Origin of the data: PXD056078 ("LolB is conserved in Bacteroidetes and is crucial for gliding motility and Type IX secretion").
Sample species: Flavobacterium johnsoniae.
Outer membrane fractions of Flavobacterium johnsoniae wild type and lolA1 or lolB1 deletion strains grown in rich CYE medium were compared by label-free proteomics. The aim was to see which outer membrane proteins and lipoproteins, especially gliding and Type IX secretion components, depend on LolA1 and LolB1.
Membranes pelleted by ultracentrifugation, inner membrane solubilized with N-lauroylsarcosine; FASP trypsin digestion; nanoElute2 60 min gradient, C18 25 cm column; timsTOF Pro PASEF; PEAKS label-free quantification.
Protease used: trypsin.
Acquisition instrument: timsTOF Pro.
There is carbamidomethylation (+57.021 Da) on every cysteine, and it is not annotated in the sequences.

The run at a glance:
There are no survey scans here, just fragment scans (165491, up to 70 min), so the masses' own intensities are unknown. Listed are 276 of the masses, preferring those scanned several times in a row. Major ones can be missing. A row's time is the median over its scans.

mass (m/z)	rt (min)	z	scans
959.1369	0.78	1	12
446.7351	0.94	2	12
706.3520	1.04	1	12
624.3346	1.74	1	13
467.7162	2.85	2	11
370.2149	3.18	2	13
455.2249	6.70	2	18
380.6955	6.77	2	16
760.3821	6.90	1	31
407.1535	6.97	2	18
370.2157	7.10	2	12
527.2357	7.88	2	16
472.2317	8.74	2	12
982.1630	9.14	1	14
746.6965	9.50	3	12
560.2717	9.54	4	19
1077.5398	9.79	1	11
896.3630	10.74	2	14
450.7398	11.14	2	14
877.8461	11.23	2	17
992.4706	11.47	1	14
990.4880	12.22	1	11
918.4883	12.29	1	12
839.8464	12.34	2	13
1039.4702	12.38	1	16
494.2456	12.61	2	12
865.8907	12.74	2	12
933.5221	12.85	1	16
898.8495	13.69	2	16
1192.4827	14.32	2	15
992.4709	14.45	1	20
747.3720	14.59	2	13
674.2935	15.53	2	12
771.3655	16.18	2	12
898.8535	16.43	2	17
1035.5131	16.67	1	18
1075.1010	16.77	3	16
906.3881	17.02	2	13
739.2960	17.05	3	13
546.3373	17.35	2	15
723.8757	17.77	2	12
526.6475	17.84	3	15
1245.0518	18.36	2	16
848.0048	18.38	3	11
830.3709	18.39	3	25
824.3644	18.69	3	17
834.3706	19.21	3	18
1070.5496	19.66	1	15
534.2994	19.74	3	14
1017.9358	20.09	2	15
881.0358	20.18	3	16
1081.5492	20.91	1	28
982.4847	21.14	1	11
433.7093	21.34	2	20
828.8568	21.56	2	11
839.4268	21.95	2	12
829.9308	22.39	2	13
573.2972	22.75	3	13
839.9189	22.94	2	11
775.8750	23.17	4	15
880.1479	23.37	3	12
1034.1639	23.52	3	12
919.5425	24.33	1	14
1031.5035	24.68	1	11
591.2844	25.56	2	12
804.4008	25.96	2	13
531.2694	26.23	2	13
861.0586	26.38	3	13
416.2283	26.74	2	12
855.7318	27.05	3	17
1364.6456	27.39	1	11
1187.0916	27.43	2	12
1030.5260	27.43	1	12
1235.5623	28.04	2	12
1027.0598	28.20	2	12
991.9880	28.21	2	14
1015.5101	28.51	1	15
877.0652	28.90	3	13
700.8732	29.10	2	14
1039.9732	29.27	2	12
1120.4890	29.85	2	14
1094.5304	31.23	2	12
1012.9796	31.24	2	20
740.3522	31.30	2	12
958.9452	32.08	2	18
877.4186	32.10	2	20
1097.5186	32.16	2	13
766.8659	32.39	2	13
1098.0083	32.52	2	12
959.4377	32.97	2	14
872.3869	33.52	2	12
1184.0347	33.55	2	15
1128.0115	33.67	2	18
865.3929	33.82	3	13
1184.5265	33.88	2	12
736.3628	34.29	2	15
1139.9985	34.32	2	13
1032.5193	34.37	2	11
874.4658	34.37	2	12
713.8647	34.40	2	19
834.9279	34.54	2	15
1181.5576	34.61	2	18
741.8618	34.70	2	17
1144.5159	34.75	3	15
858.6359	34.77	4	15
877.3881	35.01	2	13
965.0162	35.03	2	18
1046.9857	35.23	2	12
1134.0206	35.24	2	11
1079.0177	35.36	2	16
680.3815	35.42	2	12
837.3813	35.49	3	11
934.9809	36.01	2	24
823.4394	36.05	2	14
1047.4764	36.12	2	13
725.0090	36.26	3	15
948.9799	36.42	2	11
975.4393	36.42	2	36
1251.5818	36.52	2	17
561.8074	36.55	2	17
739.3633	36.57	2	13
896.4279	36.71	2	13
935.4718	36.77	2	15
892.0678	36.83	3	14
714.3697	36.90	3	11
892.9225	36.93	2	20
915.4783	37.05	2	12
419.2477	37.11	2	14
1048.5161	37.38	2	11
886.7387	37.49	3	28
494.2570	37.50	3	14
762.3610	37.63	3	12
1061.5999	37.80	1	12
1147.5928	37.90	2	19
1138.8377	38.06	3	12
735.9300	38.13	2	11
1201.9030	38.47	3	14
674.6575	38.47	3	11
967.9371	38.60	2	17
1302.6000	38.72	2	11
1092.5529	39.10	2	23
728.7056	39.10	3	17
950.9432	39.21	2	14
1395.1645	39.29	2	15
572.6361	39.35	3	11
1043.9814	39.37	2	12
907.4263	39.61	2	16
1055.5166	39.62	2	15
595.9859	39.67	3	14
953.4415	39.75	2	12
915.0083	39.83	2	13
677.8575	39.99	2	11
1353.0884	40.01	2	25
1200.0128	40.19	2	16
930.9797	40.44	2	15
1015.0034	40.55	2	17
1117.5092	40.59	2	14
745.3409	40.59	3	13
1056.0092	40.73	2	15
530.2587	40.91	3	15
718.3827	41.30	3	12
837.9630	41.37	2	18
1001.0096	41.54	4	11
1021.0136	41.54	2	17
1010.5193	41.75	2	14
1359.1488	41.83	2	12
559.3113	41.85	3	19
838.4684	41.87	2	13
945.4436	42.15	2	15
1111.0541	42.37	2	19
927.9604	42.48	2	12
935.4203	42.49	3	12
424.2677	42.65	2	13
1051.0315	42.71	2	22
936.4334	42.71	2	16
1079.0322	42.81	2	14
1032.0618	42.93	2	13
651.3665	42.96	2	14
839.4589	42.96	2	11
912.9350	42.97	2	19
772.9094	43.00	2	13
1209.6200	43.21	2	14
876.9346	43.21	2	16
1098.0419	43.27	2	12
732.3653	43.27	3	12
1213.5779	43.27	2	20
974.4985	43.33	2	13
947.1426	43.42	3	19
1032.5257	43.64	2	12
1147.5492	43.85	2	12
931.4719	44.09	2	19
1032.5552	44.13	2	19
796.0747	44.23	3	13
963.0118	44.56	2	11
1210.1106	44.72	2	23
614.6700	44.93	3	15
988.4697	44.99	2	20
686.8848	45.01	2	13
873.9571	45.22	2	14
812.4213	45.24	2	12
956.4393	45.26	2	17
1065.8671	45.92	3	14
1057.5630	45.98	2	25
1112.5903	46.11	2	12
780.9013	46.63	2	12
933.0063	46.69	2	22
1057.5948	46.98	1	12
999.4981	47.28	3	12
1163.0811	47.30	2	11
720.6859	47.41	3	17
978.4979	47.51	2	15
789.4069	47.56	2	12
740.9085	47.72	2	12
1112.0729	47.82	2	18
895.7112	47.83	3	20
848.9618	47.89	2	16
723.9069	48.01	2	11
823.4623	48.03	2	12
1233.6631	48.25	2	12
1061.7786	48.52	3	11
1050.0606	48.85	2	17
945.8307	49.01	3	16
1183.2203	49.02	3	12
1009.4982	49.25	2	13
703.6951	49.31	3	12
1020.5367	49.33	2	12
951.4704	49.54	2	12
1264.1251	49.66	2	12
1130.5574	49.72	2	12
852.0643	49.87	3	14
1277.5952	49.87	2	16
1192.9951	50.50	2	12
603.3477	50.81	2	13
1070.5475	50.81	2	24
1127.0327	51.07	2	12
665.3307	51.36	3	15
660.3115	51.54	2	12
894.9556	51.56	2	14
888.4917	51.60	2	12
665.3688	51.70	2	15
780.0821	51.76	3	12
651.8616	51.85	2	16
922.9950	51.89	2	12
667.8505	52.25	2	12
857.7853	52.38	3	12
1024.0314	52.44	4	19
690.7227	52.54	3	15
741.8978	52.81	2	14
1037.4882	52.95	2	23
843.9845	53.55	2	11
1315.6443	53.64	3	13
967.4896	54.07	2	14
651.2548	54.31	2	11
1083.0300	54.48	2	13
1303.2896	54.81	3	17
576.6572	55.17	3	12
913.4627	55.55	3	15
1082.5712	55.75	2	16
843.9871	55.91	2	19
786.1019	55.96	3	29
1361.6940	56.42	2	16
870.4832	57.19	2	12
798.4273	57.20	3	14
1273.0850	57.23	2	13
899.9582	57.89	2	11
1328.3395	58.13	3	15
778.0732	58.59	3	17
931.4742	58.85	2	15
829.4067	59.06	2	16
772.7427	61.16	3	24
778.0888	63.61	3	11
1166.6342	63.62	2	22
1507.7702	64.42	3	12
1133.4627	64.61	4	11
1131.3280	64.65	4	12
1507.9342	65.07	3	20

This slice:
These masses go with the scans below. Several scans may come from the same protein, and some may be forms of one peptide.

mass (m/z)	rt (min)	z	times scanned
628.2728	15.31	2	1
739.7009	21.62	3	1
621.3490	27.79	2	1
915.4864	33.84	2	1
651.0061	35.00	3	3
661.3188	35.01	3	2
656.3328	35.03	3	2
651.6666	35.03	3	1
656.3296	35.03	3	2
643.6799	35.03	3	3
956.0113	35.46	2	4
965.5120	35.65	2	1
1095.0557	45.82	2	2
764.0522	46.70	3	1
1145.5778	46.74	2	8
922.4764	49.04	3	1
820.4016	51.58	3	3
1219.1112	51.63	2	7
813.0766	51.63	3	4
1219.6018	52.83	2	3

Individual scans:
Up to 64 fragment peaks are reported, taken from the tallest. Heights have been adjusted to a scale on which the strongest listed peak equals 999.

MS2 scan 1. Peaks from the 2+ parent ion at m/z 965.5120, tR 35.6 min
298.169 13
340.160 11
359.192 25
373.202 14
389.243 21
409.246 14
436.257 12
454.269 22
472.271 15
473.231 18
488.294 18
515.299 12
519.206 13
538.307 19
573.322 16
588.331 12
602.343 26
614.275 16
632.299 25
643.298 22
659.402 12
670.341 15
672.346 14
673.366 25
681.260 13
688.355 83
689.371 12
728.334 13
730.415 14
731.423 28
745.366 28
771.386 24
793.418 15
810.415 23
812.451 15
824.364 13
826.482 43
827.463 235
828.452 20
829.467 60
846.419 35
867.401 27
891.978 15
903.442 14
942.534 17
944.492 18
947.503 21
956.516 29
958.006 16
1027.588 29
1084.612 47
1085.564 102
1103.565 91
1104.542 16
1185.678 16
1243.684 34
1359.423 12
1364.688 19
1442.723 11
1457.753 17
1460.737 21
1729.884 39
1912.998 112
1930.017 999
Rank 1: VTGTITDGTGSLPGANVQ[Deamidated]IK
ID confidence: fairly confident
Other contenders: VTGTITDGTGSLPGAN[Deamidated]VQIK, doubtful
Localization is not certain.
Fragment matches for the first candidate:
- internal PGAN, 340.160
- b4, 359.192
- y3, 389.243
- b5-H2O, 454.269
- b5, 472.271
- b6, 573.322
- y5, 602.343
- b7-H2O, 670.341
- b7, 688.355
- y7, 730.415
- b8, 745.366
- y8, 827.463
- b9, 846.419
- b10, 903.442
- prec-H2O++, 956.516
- y10, 1027.588
- y11, 1084.612
- b12-H2O, 1085.564
- b12, 1103.565
- b16, 1442.723
- y18, 1729.884
- prec, 1930.017

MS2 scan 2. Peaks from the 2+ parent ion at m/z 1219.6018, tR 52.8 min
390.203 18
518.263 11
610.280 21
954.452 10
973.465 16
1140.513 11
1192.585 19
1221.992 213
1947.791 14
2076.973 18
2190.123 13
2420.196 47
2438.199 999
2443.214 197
Rank 1: FTLN[Deamidated]STTSTGEIVISYLGYENK
ID confidence: leaning
Other contenders: none
Fragment matches:
- y3, 390.203
- y5, 610.280
- b9, 954.452
- y8, 973.465
- b11, 1140.513
- y19, 2076.973
- y20, 2190.123
- prec, 2438.199

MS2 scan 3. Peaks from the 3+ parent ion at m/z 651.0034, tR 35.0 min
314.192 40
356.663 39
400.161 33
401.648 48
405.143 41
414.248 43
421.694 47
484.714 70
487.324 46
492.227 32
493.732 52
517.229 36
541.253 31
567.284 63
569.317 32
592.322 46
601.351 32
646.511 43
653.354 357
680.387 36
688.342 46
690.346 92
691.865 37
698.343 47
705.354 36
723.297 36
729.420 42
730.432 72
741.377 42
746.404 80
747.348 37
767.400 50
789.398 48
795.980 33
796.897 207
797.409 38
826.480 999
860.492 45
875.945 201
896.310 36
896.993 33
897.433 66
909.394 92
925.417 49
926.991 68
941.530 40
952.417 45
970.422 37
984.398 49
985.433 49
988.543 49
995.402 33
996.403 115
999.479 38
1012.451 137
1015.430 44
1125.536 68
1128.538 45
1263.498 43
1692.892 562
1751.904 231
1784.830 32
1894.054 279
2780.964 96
Rank 1: VTGTITDGTGSLPGANVQIK and a sodium ion in place of a proton (+21.982 Da), position not fixed by the fragments
ID confidence: tentative
Other contenders: none
Fragment matches:
- y4, 487.324
- internal PGANVQ, 567.284
- y7, 729.420
- y8, 826.480
- y18++, 875.945
- b10, 925.417
- b11, 1012.451
- b12, 1125.536

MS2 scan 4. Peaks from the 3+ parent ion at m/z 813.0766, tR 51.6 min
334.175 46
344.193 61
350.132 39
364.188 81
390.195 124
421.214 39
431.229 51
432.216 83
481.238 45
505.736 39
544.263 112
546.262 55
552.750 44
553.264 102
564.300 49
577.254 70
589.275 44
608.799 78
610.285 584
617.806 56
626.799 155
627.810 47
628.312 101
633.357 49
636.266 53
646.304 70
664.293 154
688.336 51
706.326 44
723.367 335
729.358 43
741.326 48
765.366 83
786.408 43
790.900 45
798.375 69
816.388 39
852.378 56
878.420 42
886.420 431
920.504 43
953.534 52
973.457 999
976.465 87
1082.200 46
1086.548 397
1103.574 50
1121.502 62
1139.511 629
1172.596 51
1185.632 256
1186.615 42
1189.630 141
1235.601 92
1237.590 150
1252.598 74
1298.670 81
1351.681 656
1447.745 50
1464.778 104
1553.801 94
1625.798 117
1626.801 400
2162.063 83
Rank 1: FTLNSTTSTGEIVISYLGYENK
ID confidence: fairly confident
Other contenders: none
Fragment matches:
- internal YLG, 334.175
- b3-H2O, 344.193
- internal GYE, 350.132
- internal ISY, 364.188
- y3, 390.195
- b5-NH3, 546.262
- y4, 553.264
- y5, 610.285
- y6, 723.367
- b7, 765.366
- y7, 886.420
- y8, 973.457
- y9, 1086.548
- b11-H2O, 1121.502
- b11, 1139.511
- y10, 1185.632
- b12-NH3, 1235.601
- b12, 1252.598
- b13, 1351.681
- b14-NH3, 1447.745
- b14, 1464.778

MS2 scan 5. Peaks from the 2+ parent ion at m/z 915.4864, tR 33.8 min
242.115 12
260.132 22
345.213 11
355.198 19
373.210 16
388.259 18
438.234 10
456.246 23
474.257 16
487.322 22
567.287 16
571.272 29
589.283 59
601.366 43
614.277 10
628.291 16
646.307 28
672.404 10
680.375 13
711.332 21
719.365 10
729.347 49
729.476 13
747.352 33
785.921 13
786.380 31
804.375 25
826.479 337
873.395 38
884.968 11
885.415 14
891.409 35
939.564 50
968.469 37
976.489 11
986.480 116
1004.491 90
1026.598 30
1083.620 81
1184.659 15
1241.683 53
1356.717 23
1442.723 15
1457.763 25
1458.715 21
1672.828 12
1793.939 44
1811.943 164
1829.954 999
Rank 1: TGTITDGTGSLPGANVQIK
ID confidence: confident
Other contenders: none
Fragment matches:
- b3-H2O, 242.115
- a4, 345.213
- b4-H2O, 355.198
- b4, 373.210
- y3, 388.259
- b5-H2O, 456.246
- b5, 474.257
- y4, 487.322
- internal PGANVQ, 567.287
- b6-H2O, 571.272
- b6, 589.283
- y5, 601.366
- b7-H2O, 628.291
- b7, 646.307
- y6, 672.404
- b8-H2O, 729.347
- b8, 747.352
- y16++, 785.921
- b9, 804.375
- y8, 826.479
- b10-H2O, 873.395
- b10, 891.409
- y9, 939.564
- b11-H2O, 986.480
- b11, 1004.491
- y10, 1026.598
- y11, 1083.620
- y12, 1184.659
- y13, 1241.683
- y14, 1356.717
- b16, 1442.723
- y15, 1457.763
- prec, 1829.954

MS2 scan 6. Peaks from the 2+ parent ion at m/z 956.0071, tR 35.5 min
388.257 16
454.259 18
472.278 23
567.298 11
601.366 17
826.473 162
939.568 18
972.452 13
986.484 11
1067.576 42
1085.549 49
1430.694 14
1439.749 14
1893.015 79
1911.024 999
Rank 1: VTGTIT[Dehydrated]DGTGSLPGANVQIK
ID confidence: doubtful
Other contenders: VTGTITDGT[Dehydrated]GSLPGANVQIK, doubtful; VTGTITDGTGS[Dehydrated]LPGANVQIK, doubtful; VTGTITD[Dehydrated]GTGSLPGANVQIK, doubtful
Localization is not certain.
Fragment matches for the first candidate:
- y3, 388.257
- b5-H2O, 454.259
- b5, 472.278
- y5, 601.366
- y8, 826.473
- y9, 939.568
- b11, 972.452
- b12, 1085.549
- y15, 1439.749
- prec, 1911.024

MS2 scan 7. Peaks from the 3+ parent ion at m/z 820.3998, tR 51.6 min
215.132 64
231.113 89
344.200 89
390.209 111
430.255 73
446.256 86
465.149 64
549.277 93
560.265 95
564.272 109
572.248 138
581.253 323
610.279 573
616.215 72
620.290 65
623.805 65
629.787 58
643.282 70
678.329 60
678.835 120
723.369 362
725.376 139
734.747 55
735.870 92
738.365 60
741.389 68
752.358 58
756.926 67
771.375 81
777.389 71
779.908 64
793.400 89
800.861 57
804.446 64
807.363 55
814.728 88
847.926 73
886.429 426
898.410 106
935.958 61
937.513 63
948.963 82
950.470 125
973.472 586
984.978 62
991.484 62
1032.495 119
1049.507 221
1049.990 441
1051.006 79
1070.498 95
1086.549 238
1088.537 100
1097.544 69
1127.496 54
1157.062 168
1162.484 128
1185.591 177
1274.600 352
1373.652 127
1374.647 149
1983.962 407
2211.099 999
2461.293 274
Relative to scan 4, this peptide measures about 21.97 Da heavier. The peaks in common include that scan's y5, y6, y7, y8 and y9. Moved by the same mass: scan 4's b13 to 1373.652.
Rank 1: FTLNSTTSTGEIVISYLGYENK, carrying a sodium ion in place of a proton (+21.982 Da) at an undetermined site
ID confidence: fairly confident
Other contenders: none
Fragment matches:
- b2-H2O, 231.113
- b3-H2O, 344.200
- y5, 610.279
- y6, 723.369
- y12++, 725.376
- prec-NH3+++, 814.728
- y15++, 847.926
- y7, 886.429
- y17++, 948.963
- y8, 973.472
- y19++, 1049.507
- y9, 1086.549
- y20-NH3++, 1097.544
- b12, 1274.600
- b13, 1373.652
- b13 iso1, 1374.647
- y18, 1983.962
- y20, 2211.099

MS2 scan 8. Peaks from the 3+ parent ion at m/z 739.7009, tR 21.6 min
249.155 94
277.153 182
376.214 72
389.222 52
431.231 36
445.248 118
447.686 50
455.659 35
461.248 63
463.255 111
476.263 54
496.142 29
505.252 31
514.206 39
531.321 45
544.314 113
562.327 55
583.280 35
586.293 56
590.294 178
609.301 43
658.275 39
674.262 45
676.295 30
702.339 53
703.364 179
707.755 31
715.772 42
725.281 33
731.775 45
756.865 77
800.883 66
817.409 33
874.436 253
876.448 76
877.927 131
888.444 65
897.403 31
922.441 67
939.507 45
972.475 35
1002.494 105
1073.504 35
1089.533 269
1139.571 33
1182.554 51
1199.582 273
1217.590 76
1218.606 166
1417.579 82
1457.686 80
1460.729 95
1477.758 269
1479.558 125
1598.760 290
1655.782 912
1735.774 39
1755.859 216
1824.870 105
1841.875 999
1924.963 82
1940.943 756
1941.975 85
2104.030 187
Rank 1: IYVSVGSGSNNAEHGVDKEVR
ID confidence: confident
Other contenders: none
Fragment matches:
- a2, 249.155
- b2, 277.153
- b4-H2O, 445.248
- y8-H2O++, 461.248
- b4, 463.255
- y4, 531.321
- b5-H2O, 544.314
- b5, 562.327
- y17++, 877.927
- y8, 939.507
- b19++, 972.475
- y10, 1139.571
- y15, 1598.760
- y16, 1655.782
- y18-NH3, 1824.870
- y18, 1841.875
- y19, 1940.943
- y20, 2104.030
Another precursor seems to contribute: FIQSQGNIENATR/2 at m/z 739.38, with b3 389.222, y5 590.294, y8 874.436, y9 1002.494, y10 1089.533, y11 1217.590

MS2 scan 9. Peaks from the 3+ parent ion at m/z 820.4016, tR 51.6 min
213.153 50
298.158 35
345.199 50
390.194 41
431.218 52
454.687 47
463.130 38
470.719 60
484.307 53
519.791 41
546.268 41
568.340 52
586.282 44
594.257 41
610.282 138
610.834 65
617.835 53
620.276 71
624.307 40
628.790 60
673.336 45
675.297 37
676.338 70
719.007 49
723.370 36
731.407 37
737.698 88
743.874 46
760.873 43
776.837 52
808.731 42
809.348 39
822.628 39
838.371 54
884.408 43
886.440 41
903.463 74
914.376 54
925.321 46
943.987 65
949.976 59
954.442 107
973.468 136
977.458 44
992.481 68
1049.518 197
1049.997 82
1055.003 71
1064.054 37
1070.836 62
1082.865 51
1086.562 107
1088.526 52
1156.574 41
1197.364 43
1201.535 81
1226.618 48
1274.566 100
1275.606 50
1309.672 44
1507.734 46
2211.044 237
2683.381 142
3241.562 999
Same precursor as scan 7 and at about the same time. Recurring here: scan 7's y5, y6, y7, y8, y9 and y19++.
Rank 1: FTLNSTTSTGEIVISYLGYENK with a sodium ion in place of a proton (+21.982 Da) (unlocalised)
ID confidence: fairly confident
Other contenders: none
Fragment matches:
- y3, 390.194
- y5, 610.282
- y6, 723.370
- y20+++, 737.698
- y7, 886.440
- y8, 973.468
- y18++, 992.481
- y19++, 1049.518
- y9, 1086.562
- y21++, 1156.574
- b12, 1274.566
- y20, 2211.044

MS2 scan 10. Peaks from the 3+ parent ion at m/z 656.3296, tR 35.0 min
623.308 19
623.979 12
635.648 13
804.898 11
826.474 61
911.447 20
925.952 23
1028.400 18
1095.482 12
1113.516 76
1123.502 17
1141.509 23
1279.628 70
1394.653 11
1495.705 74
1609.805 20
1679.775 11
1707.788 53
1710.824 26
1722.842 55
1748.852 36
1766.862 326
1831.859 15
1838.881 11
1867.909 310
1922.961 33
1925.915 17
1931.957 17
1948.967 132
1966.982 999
Rank 1: VTGTITDGTGSLPGANVQIK and a calcium ion in place of two protons (+37.947 Da), position not fixed by the fragments
ID confidence: tentative
Other contenders: none
Fragment matches:
- y19+++, 623.308
- y16++, 804.898
- y8, 826.474
- y19-NH3++, 925.952
- a12, 1113.516
- b12-H2O, 1123.502
- b12, 1141.509
- y14, 1394.653
- y15, 1495.705
- b18, 1707.788
- y18-H2O, 1748.852
- y18, 1766.862
- y19, 1867.909
- prec, 1966.982

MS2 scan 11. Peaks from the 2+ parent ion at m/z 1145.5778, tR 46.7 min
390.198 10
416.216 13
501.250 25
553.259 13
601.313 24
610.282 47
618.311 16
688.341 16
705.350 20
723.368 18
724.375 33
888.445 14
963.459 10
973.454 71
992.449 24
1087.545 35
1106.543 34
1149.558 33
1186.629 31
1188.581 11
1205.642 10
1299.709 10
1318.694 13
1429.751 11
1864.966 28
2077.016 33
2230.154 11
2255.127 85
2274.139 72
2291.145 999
Against scan 4, the neutral mass is about 147.07 Da lighter. Recurring here: that scan's y3, y4, y5, y6 and y8. Moved by the same mass: scan 4's b7 to 618.311 (b6 here), b11 to 992.449 (b10 here).
Rank 1: TLNSTTSTGEIVISYLGYENK
ID confidence: fairly confident
Other contenders: none
Fragment matches:
- y3, 390.198
- b4, 416.216
- y4, 553.259
- y5, 610.282
- b6, 618.311
- b7, 705.350
- y6, 723.368
- y8, 973.454
- b10, 992.449
- b11-H2O, 1087.545

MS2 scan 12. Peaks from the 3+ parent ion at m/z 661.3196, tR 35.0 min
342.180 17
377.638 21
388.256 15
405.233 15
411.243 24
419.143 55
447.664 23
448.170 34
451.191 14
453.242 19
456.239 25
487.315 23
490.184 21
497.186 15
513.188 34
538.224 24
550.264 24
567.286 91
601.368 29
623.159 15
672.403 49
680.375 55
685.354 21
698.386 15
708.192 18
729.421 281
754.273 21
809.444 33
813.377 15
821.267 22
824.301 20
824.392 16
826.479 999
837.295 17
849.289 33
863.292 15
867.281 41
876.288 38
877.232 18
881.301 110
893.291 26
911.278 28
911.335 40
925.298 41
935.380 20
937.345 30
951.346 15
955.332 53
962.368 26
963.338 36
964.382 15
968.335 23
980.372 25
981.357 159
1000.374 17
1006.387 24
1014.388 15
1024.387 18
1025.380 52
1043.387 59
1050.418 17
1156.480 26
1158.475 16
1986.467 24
Rank 1: VTGTITDGTGSLPGANVQIK with an iron(III) ion in place of three protons (+52.911 Da) (unlocalised)
ID confidence: tentative
Other contenders: none
Fragment matches:
- internal NVQ, 342.180
- y3, 388.256
- y8-NH3++, 405.233
- internal PGANVQ, 567.286
- y5, 601.368
- y6, 672.403
- y7, 729.421
- y8-NH3, 809.444
- y8, 826.479
- b11-H2O, 1025.380
- b11, 1043.387
- b12, 1156.480

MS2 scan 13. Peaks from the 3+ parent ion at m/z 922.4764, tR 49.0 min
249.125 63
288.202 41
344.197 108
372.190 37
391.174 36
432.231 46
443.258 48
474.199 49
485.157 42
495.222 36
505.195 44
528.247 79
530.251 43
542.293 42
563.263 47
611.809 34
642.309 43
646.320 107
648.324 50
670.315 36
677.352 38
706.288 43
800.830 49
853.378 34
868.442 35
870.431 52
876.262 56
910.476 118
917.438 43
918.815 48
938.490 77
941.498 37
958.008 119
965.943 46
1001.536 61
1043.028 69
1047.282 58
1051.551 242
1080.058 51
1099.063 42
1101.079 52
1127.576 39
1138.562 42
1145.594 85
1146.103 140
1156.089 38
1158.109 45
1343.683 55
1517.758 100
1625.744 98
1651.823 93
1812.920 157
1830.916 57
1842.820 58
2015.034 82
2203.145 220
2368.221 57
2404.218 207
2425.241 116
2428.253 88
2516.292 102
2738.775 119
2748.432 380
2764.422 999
Rank 1: FTLNSTTSTGEIVISYLGYENKTVK
ID confidence: fairly confident
Other contenders: none
Fragment matches:
- b2, 249.125
- b3-H2O, 344.197
- internal ENK, 372.190
- y7-H2O++, 432.231
- internal NKTV, 443.258
- b6-H2O, 646.320
- y8, 938.490
- y19++, 1051.551
- y21++, 1145.594
- y21++ iso1, 1146.103
- y20, 2203.145
- y22, 2404.218

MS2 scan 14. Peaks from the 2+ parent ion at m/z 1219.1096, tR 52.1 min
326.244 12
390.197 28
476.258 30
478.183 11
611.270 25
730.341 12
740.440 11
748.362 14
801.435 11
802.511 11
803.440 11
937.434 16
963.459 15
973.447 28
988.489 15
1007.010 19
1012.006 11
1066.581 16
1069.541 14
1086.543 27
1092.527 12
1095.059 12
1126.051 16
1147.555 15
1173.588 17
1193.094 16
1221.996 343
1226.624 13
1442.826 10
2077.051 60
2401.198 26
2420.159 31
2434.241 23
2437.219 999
Same neutral mass as scan 4, at another charge and at about the same time. Shared peaks include scan 4's y3, y8 and y9.
Rank 1: FTLNSTTSTGEIVISYLGYENK
ID confidence: tentative
Other contenders: none
Fragment matches:
- y3, 390.197
- b4, 476.258
- b7-NH3, 748.362
- y8, 973.447
- y9-NH3, 1069.541
- y9, 1086.543
- y20++, 1095.059
- prec, 2437.219

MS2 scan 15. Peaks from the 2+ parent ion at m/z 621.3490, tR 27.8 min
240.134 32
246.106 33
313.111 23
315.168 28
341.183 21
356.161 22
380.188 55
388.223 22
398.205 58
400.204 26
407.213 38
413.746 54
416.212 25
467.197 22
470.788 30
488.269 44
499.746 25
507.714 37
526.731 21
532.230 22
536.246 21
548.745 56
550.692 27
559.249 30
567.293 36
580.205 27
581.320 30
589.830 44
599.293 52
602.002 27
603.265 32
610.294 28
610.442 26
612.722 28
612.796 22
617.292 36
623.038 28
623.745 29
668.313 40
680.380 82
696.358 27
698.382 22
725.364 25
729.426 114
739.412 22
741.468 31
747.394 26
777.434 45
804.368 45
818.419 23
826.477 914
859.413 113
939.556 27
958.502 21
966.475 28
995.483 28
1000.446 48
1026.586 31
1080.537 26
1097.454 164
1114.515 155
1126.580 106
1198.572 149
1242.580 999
Relative to scan 5, the neutral mass is about 588.27 Da lighter. The peaks in common include scan 5's y8, y9 and y10. Shifted by that mass: that scan's b11 to 416.212 (b5 here).
Rank 1: GTGSLPGANVQIK
ID confidence: tentative
Other contenders: none
Fragment matches:
- internal TGS, 246.106
- b5-H2O, 398.205
- y8++, 413.746
- b5, 416.212
- y7, 729.426
- y8, 826.477
- y9, 939.556
- y10, 1026.586

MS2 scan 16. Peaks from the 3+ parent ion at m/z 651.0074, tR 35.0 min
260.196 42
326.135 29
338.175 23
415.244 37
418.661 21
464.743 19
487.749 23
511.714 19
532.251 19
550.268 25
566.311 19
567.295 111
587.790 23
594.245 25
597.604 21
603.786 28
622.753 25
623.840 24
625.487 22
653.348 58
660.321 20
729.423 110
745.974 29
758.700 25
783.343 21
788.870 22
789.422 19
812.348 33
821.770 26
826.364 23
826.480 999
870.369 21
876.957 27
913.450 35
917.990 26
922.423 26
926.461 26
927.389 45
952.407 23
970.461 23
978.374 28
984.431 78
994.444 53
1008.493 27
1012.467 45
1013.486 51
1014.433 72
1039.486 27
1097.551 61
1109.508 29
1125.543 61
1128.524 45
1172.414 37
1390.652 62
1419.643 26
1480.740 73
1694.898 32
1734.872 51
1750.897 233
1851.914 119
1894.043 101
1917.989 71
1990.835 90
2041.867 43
Rank 1: VTGTITDGTGSLPGANVQIK + a sodium ion in place of a proton (+21.982 Da) (site open)
ID confidence: tentative
Other contenders: none
Fragment matches:
- y2, 260.196
- y7, 729.423
- y8, 826.480
- y19++, 926.461
- b11-H2O, 994.444
- b11, 1012.467
- a12, 1097.551
- b12, 1125.543
- y18, 1750.897
- y19, 1851.914

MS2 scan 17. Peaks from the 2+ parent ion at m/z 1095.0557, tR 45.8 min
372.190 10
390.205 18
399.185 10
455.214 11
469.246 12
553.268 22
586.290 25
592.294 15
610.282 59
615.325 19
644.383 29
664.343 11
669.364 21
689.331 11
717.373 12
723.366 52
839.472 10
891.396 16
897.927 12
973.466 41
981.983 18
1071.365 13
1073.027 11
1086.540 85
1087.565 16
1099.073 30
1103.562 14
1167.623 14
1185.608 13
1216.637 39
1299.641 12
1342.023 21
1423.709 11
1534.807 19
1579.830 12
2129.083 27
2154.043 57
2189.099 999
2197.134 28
Relative to scan 11, the neutral mass is about 101.04 Da lighter. Shared peaks include that scan's y3, y4, y5, y6 and y8. Moved by the same mass: scan 11's b10 to 891.396 (b9 here).
Rank 1: LNSTTSTGEIVISYLGYENK
ID confidence: fairly confident
Other contenders: none
Fragment matches:
- y3-H2O, 372.190
- y3, 390.205
- b4-NH3, 399.185
- y4, 553.268
- b6-H2O, 586.290
- y5, 610.282
- y6, 723.366
- b9, 891.396
- y8, 973.466
- y9, 1086.540
- b11, 1103.562
- y10-H2O, 1167.623
- y10, 1185.608
- b12, 1216.637
- b15, 1579.830
- prec, 2189.099

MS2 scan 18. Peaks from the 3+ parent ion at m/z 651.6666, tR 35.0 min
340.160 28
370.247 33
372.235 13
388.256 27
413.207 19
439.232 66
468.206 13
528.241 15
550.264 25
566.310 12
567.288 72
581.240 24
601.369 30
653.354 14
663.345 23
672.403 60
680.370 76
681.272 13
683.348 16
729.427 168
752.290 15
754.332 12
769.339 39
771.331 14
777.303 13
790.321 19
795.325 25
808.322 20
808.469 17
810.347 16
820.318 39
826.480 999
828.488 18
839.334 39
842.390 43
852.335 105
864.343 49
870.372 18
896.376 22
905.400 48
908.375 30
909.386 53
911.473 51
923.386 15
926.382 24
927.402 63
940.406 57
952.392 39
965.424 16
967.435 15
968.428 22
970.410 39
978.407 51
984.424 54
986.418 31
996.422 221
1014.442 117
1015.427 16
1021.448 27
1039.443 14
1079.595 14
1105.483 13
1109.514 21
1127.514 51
Rank 1: VTGTITDGTGSLPGANVQIK with an aluminium ion in place of three protons (+23.958 Da) (unlocalised)
ID confidence: tentative
Other contenders: none
Fragment matches:
- internal PGAN, 340.160
- y3-H2O, 370.247
- y3, 388.256
- internal PGANV, 439.232
- internal PGANVQ, 567.288
- y5, 601.369
- y6, 672.403
- y7, 729.427
- b8, 769.339
- y8, 826.480
- a9, 842.390
- b9, 870.372
- b10-H2O, 909.386
- b10, 927.402
- b11-H2O, 996.422
- b11, 1014.442
- b12-H2O, 1109.514
- b12, 1127.514

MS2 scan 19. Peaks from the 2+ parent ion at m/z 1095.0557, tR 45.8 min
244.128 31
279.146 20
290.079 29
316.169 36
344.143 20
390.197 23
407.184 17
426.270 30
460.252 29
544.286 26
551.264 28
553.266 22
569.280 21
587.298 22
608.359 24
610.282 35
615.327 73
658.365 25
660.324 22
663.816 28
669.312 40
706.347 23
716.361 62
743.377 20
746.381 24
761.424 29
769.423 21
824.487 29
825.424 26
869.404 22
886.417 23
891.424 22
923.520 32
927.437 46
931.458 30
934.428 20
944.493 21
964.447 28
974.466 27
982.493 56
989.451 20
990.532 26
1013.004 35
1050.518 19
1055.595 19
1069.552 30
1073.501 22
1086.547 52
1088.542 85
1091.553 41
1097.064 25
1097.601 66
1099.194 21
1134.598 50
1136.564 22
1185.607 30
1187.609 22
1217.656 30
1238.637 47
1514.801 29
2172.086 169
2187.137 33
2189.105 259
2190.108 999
The same precursor as scan 17 and at about the same time. Recurring here: scan 17's y3, y4, y5, y9 and y10.
Rank 1: LNSTTSTGEIVISYLGYENK
ID confidence: fairly confident
Other contenders: none
Fragment matches:
- y2-NH3, 244.128
- y3, 390.197
- y4, 553.266
- y5, 610.282
- y6-NH3, 706.347
- y7-NH3, 869.404
- y7, 886.417
- y9, 1086.547
- y10, 1185.607
- prec, 2189.105

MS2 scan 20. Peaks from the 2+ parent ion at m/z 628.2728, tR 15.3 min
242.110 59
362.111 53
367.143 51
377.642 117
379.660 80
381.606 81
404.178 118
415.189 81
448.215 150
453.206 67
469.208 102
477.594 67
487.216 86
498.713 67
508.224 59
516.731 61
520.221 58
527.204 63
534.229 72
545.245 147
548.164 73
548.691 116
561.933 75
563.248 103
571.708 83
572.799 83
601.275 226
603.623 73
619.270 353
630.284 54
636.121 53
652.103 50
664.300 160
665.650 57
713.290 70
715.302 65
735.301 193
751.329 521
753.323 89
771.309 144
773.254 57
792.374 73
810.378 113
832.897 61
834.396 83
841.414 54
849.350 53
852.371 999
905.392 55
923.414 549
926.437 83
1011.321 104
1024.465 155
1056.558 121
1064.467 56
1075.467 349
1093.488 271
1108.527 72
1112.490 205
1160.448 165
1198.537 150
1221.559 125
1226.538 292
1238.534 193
Rank 1: GSSTATSTDFD[Dehydrated]GK
ID confidence: leaning
Other contenders: GSSTATSTD[Dehydrated]FDGK, doubtful
Localization is not certain.
Fragment matches for the first candidate:
- b5, 404.178
- y4, 448.215
- y9-H2O++, 453.206
- b6-H2O, 487.216
- y5-H2O, 545.245
- y5, 563.248
- prec-H2O++, 619.270
- y6, 664.300
- y7, 751.329
- y8, 852.371
- y9-H2O, 905.392
- y9, 923.414
- y10, 1024.465
- y11-H2O, 1093.488
- y12, 1198.537

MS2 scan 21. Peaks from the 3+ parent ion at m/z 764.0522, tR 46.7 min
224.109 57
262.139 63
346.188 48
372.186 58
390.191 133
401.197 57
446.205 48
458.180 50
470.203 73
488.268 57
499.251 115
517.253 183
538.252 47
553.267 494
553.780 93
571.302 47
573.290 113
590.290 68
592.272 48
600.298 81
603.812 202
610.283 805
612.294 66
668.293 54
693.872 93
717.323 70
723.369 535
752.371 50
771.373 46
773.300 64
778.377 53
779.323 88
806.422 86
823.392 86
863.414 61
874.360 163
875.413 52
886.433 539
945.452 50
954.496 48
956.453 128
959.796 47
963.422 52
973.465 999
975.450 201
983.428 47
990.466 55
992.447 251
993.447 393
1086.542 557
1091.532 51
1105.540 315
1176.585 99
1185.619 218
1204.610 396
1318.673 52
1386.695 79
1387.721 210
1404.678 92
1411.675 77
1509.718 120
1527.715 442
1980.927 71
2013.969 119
Same neutral mass as scan 11, in a different charge state and at about the same time. Recurring here: that scan's b10, y4, y5, y6 and y8.
Rank 1: TLNSTTSTGEIVISYLGYENK
ID confidence: confident
Other contenders: none
Fragment matches:
- y3-H2O, 372.186
- b5-H2O, 499.251
- y4, 553.267
- y5-H2O, 592.272
- b6-H2O, 600.298
- y5, 610.283
- y6, 723.369
- b9, 863.414
- y7, 886.433
- y8, 973.465
- b10, 992.447
- y9, 1086.542
- b11, 1105.540
- y10, 1185.619
- b12, 1204.610

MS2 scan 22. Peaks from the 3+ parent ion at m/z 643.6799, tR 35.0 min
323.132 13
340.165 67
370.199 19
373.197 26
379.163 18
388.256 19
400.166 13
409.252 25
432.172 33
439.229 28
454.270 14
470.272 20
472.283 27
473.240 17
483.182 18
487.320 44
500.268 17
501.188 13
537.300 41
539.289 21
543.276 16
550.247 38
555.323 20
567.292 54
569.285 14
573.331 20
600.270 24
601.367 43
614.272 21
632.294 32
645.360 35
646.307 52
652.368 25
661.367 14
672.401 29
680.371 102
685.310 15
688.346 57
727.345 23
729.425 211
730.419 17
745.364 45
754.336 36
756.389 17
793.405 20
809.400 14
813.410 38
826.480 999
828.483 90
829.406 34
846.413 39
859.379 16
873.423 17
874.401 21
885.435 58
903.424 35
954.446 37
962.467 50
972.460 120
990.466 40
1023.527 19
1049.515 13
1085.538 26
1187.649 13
Against scan 1, this peptide measures about 0.99 Da lighter. The peaks in common include scan 1's b5, b6, b7, b8, b9 and b10. Moved by the same mass: that scan's y3 to 388.256, y7 to 729.425, y8 to 826.480.
Rank 1: VTGTITDGTGSLPGANVQIK
ID confidence: confident
Other contenders: none
Fragment matches:
- y3, 388.256
- internal PGANV, 439.229
- b5-H2O, 454.270
- b5, 472.283
- y4, 487.320
- b6-H2O, 555.323
- b6, 573.331
- y5, 601.367
- y6, 672.401
- b7, 688.346
- y7, 729.425
- b8, 745.364
- y8, 826.480
- b9, 846.413
- b10-H2O, 885.435
- b10, 903.424
- b11-H2O, 972.460
- b11, 990.466
- b12-H2O, 1085.538

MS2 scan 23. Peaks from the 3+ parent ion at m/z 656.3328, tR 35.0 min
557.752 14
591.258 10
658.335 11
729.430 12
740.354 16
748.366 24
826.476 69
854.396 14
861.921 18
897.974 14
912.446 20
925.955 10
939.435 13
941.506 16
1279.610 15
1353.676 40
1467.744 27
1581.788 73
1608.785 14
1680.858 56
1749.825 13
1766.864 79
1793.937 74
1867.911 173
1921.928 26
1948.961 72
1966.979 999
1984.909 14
Rank 1: VTGTITDGTGSLPGANVQIK + a potassium ion in place of a proton (+37.956 Da) (site open)
ID confidence: tentative
Other contenders: none
Fragment matches:
- y7, 729.430
- y15++, 748.366
- y8, 826.476
- y19-NH3++, 925.955
- y16, 1608.785
- y18-NH3, 1749.825
- y18, 1766.864
- y19, 1867.911
- prec, 1966.979

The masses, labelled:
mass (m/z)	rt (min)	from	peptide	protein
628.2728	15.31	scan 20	GSSTATSTDFD[Dehydrated]GK (site uncertain)	SusC-like TonB-dependent receptor (A5FLZ8)
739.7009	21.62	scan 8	IYVSVGSGSNNAEHGVDKEVR	Glucose/sorbosone dehydrogenase-like protein (A5FMV9)
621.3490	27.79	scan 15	GTGSLPGANVQIK (uncertain)	SusC-like TonB-dependent receptor (A5FLZ8), if the peptide is right
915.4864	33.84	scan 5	TGTITDGTGSLPGANVQIK	SusC-like TonB-dependent receptor (A5FLZ8)
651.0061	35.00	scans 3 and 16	VTGTITDGTGSLPGANVQIK, carrying a sodium ion in place of a proton (+21.982 Da) at an undetermined site (only a guess)	SusC-like TonB-dependent receptor (A5FLZ8), if the peptide is right
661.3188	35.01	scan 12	VTGTITDGTGSLPGANVQIK plus an iron(III) ion in place of three protons (+52.911 Da), site not determined (only a guess)	SusC-like TonB-dependent receptor (A5FLZ8), if the peptide is right
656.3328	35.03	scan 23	VTGTITDGTGSLPGANVQIK plus a potassium ion in place of a proton (+37.956 Da), site not determined (only a guess)	SusC-like TonB-dependent receptor (A5FLZ8), if the peptide is right
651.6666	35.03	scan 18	VTGTITDGTGSLPGANVQIK, carrying an aluminium ion in place of three protons (+23.958 Da) at an undetermined site (only a guess)	SusC-like TonB-dependent receptor (A5FLZ8), if the peptide is right
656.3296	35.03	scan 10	VTGTITDGTGSLPGANVQIK + a calcium ion in place of two protons (+37.947 Da) (site open) (only a guess)	SusC-like TonB-dependent receptor (A5FLZ8), if the peptide is right
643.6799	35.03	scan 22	VTGTITDGTGSLPGANVQIK	SusC-like TonB-dependent receptor (A5FLZ8)
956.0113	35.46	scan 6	VTGTIT[Dehydrated]DGTGSLPGANVQIK (only a guess)	SusC-like TonB-dependent receptor (A5FLZ8), if the peptide is right
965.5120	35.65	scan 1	VTGTITDGTGSLPGANVQ[Deamidated]IK (site uncertain)	SusC-like TonB-dependent receptor (A5FLZ8)
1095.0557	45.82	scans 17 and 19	LNSTTSTGEIVISYLGYENK	SusC-like TonB-dependent receptor (A5FLZ8)
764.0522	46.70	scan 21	TLNSTTSTGEIVISYLGYENK	SusC-like TonB-dependent receptor (A5FLZ8)
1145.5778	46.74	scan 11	TLNSTTSTGEIVISYLGYENK	SusC-like TonB-dependent receptor (A5FLZ8)
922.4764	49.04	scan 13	FTLNSTTSTGEIVISYLGYENKTVK	SusC-like TonB-dependent receptor (A5FLZ8)
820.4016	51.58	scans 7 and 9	FTLNSTTSTGEIVISYLGYENK plus a sodium ion in place of a proton (+21.982 Da), site not determined	SusC-like TonB-dependent receptor (A5FLZ8)
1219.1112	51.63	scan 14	FTLNSTTSTGEIVISYLGYENK (uncertain)	SusC-like TonB-dependent receptor (A5FLZ8), if the peptide is right
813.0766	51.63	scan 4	FTLNSTTSTGEIVISYLGYENK	SusC-like TonB-dependent receptor (A5FLZ8)
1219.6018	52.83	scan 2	FTLN[Deamidated]STTSTGEIVISYLGYENK (uncertain)	SusC-like TonB-dependent receptor (A5FLZ8), if the peptide is right

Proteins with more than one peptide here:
- Scans 1, 4, 5, 7, 9, 11, 13, 17, 19, 20, 21 and 22: 7 peptides of SusC-like TonB-dependent receptor (Fjoh_0736, A5FLZ8). These scans cover residues 26-83 of its 942 residues. Scans 2, 3, 6, 10, 12, 14, 15, 16, 18 and 23 may belong here too.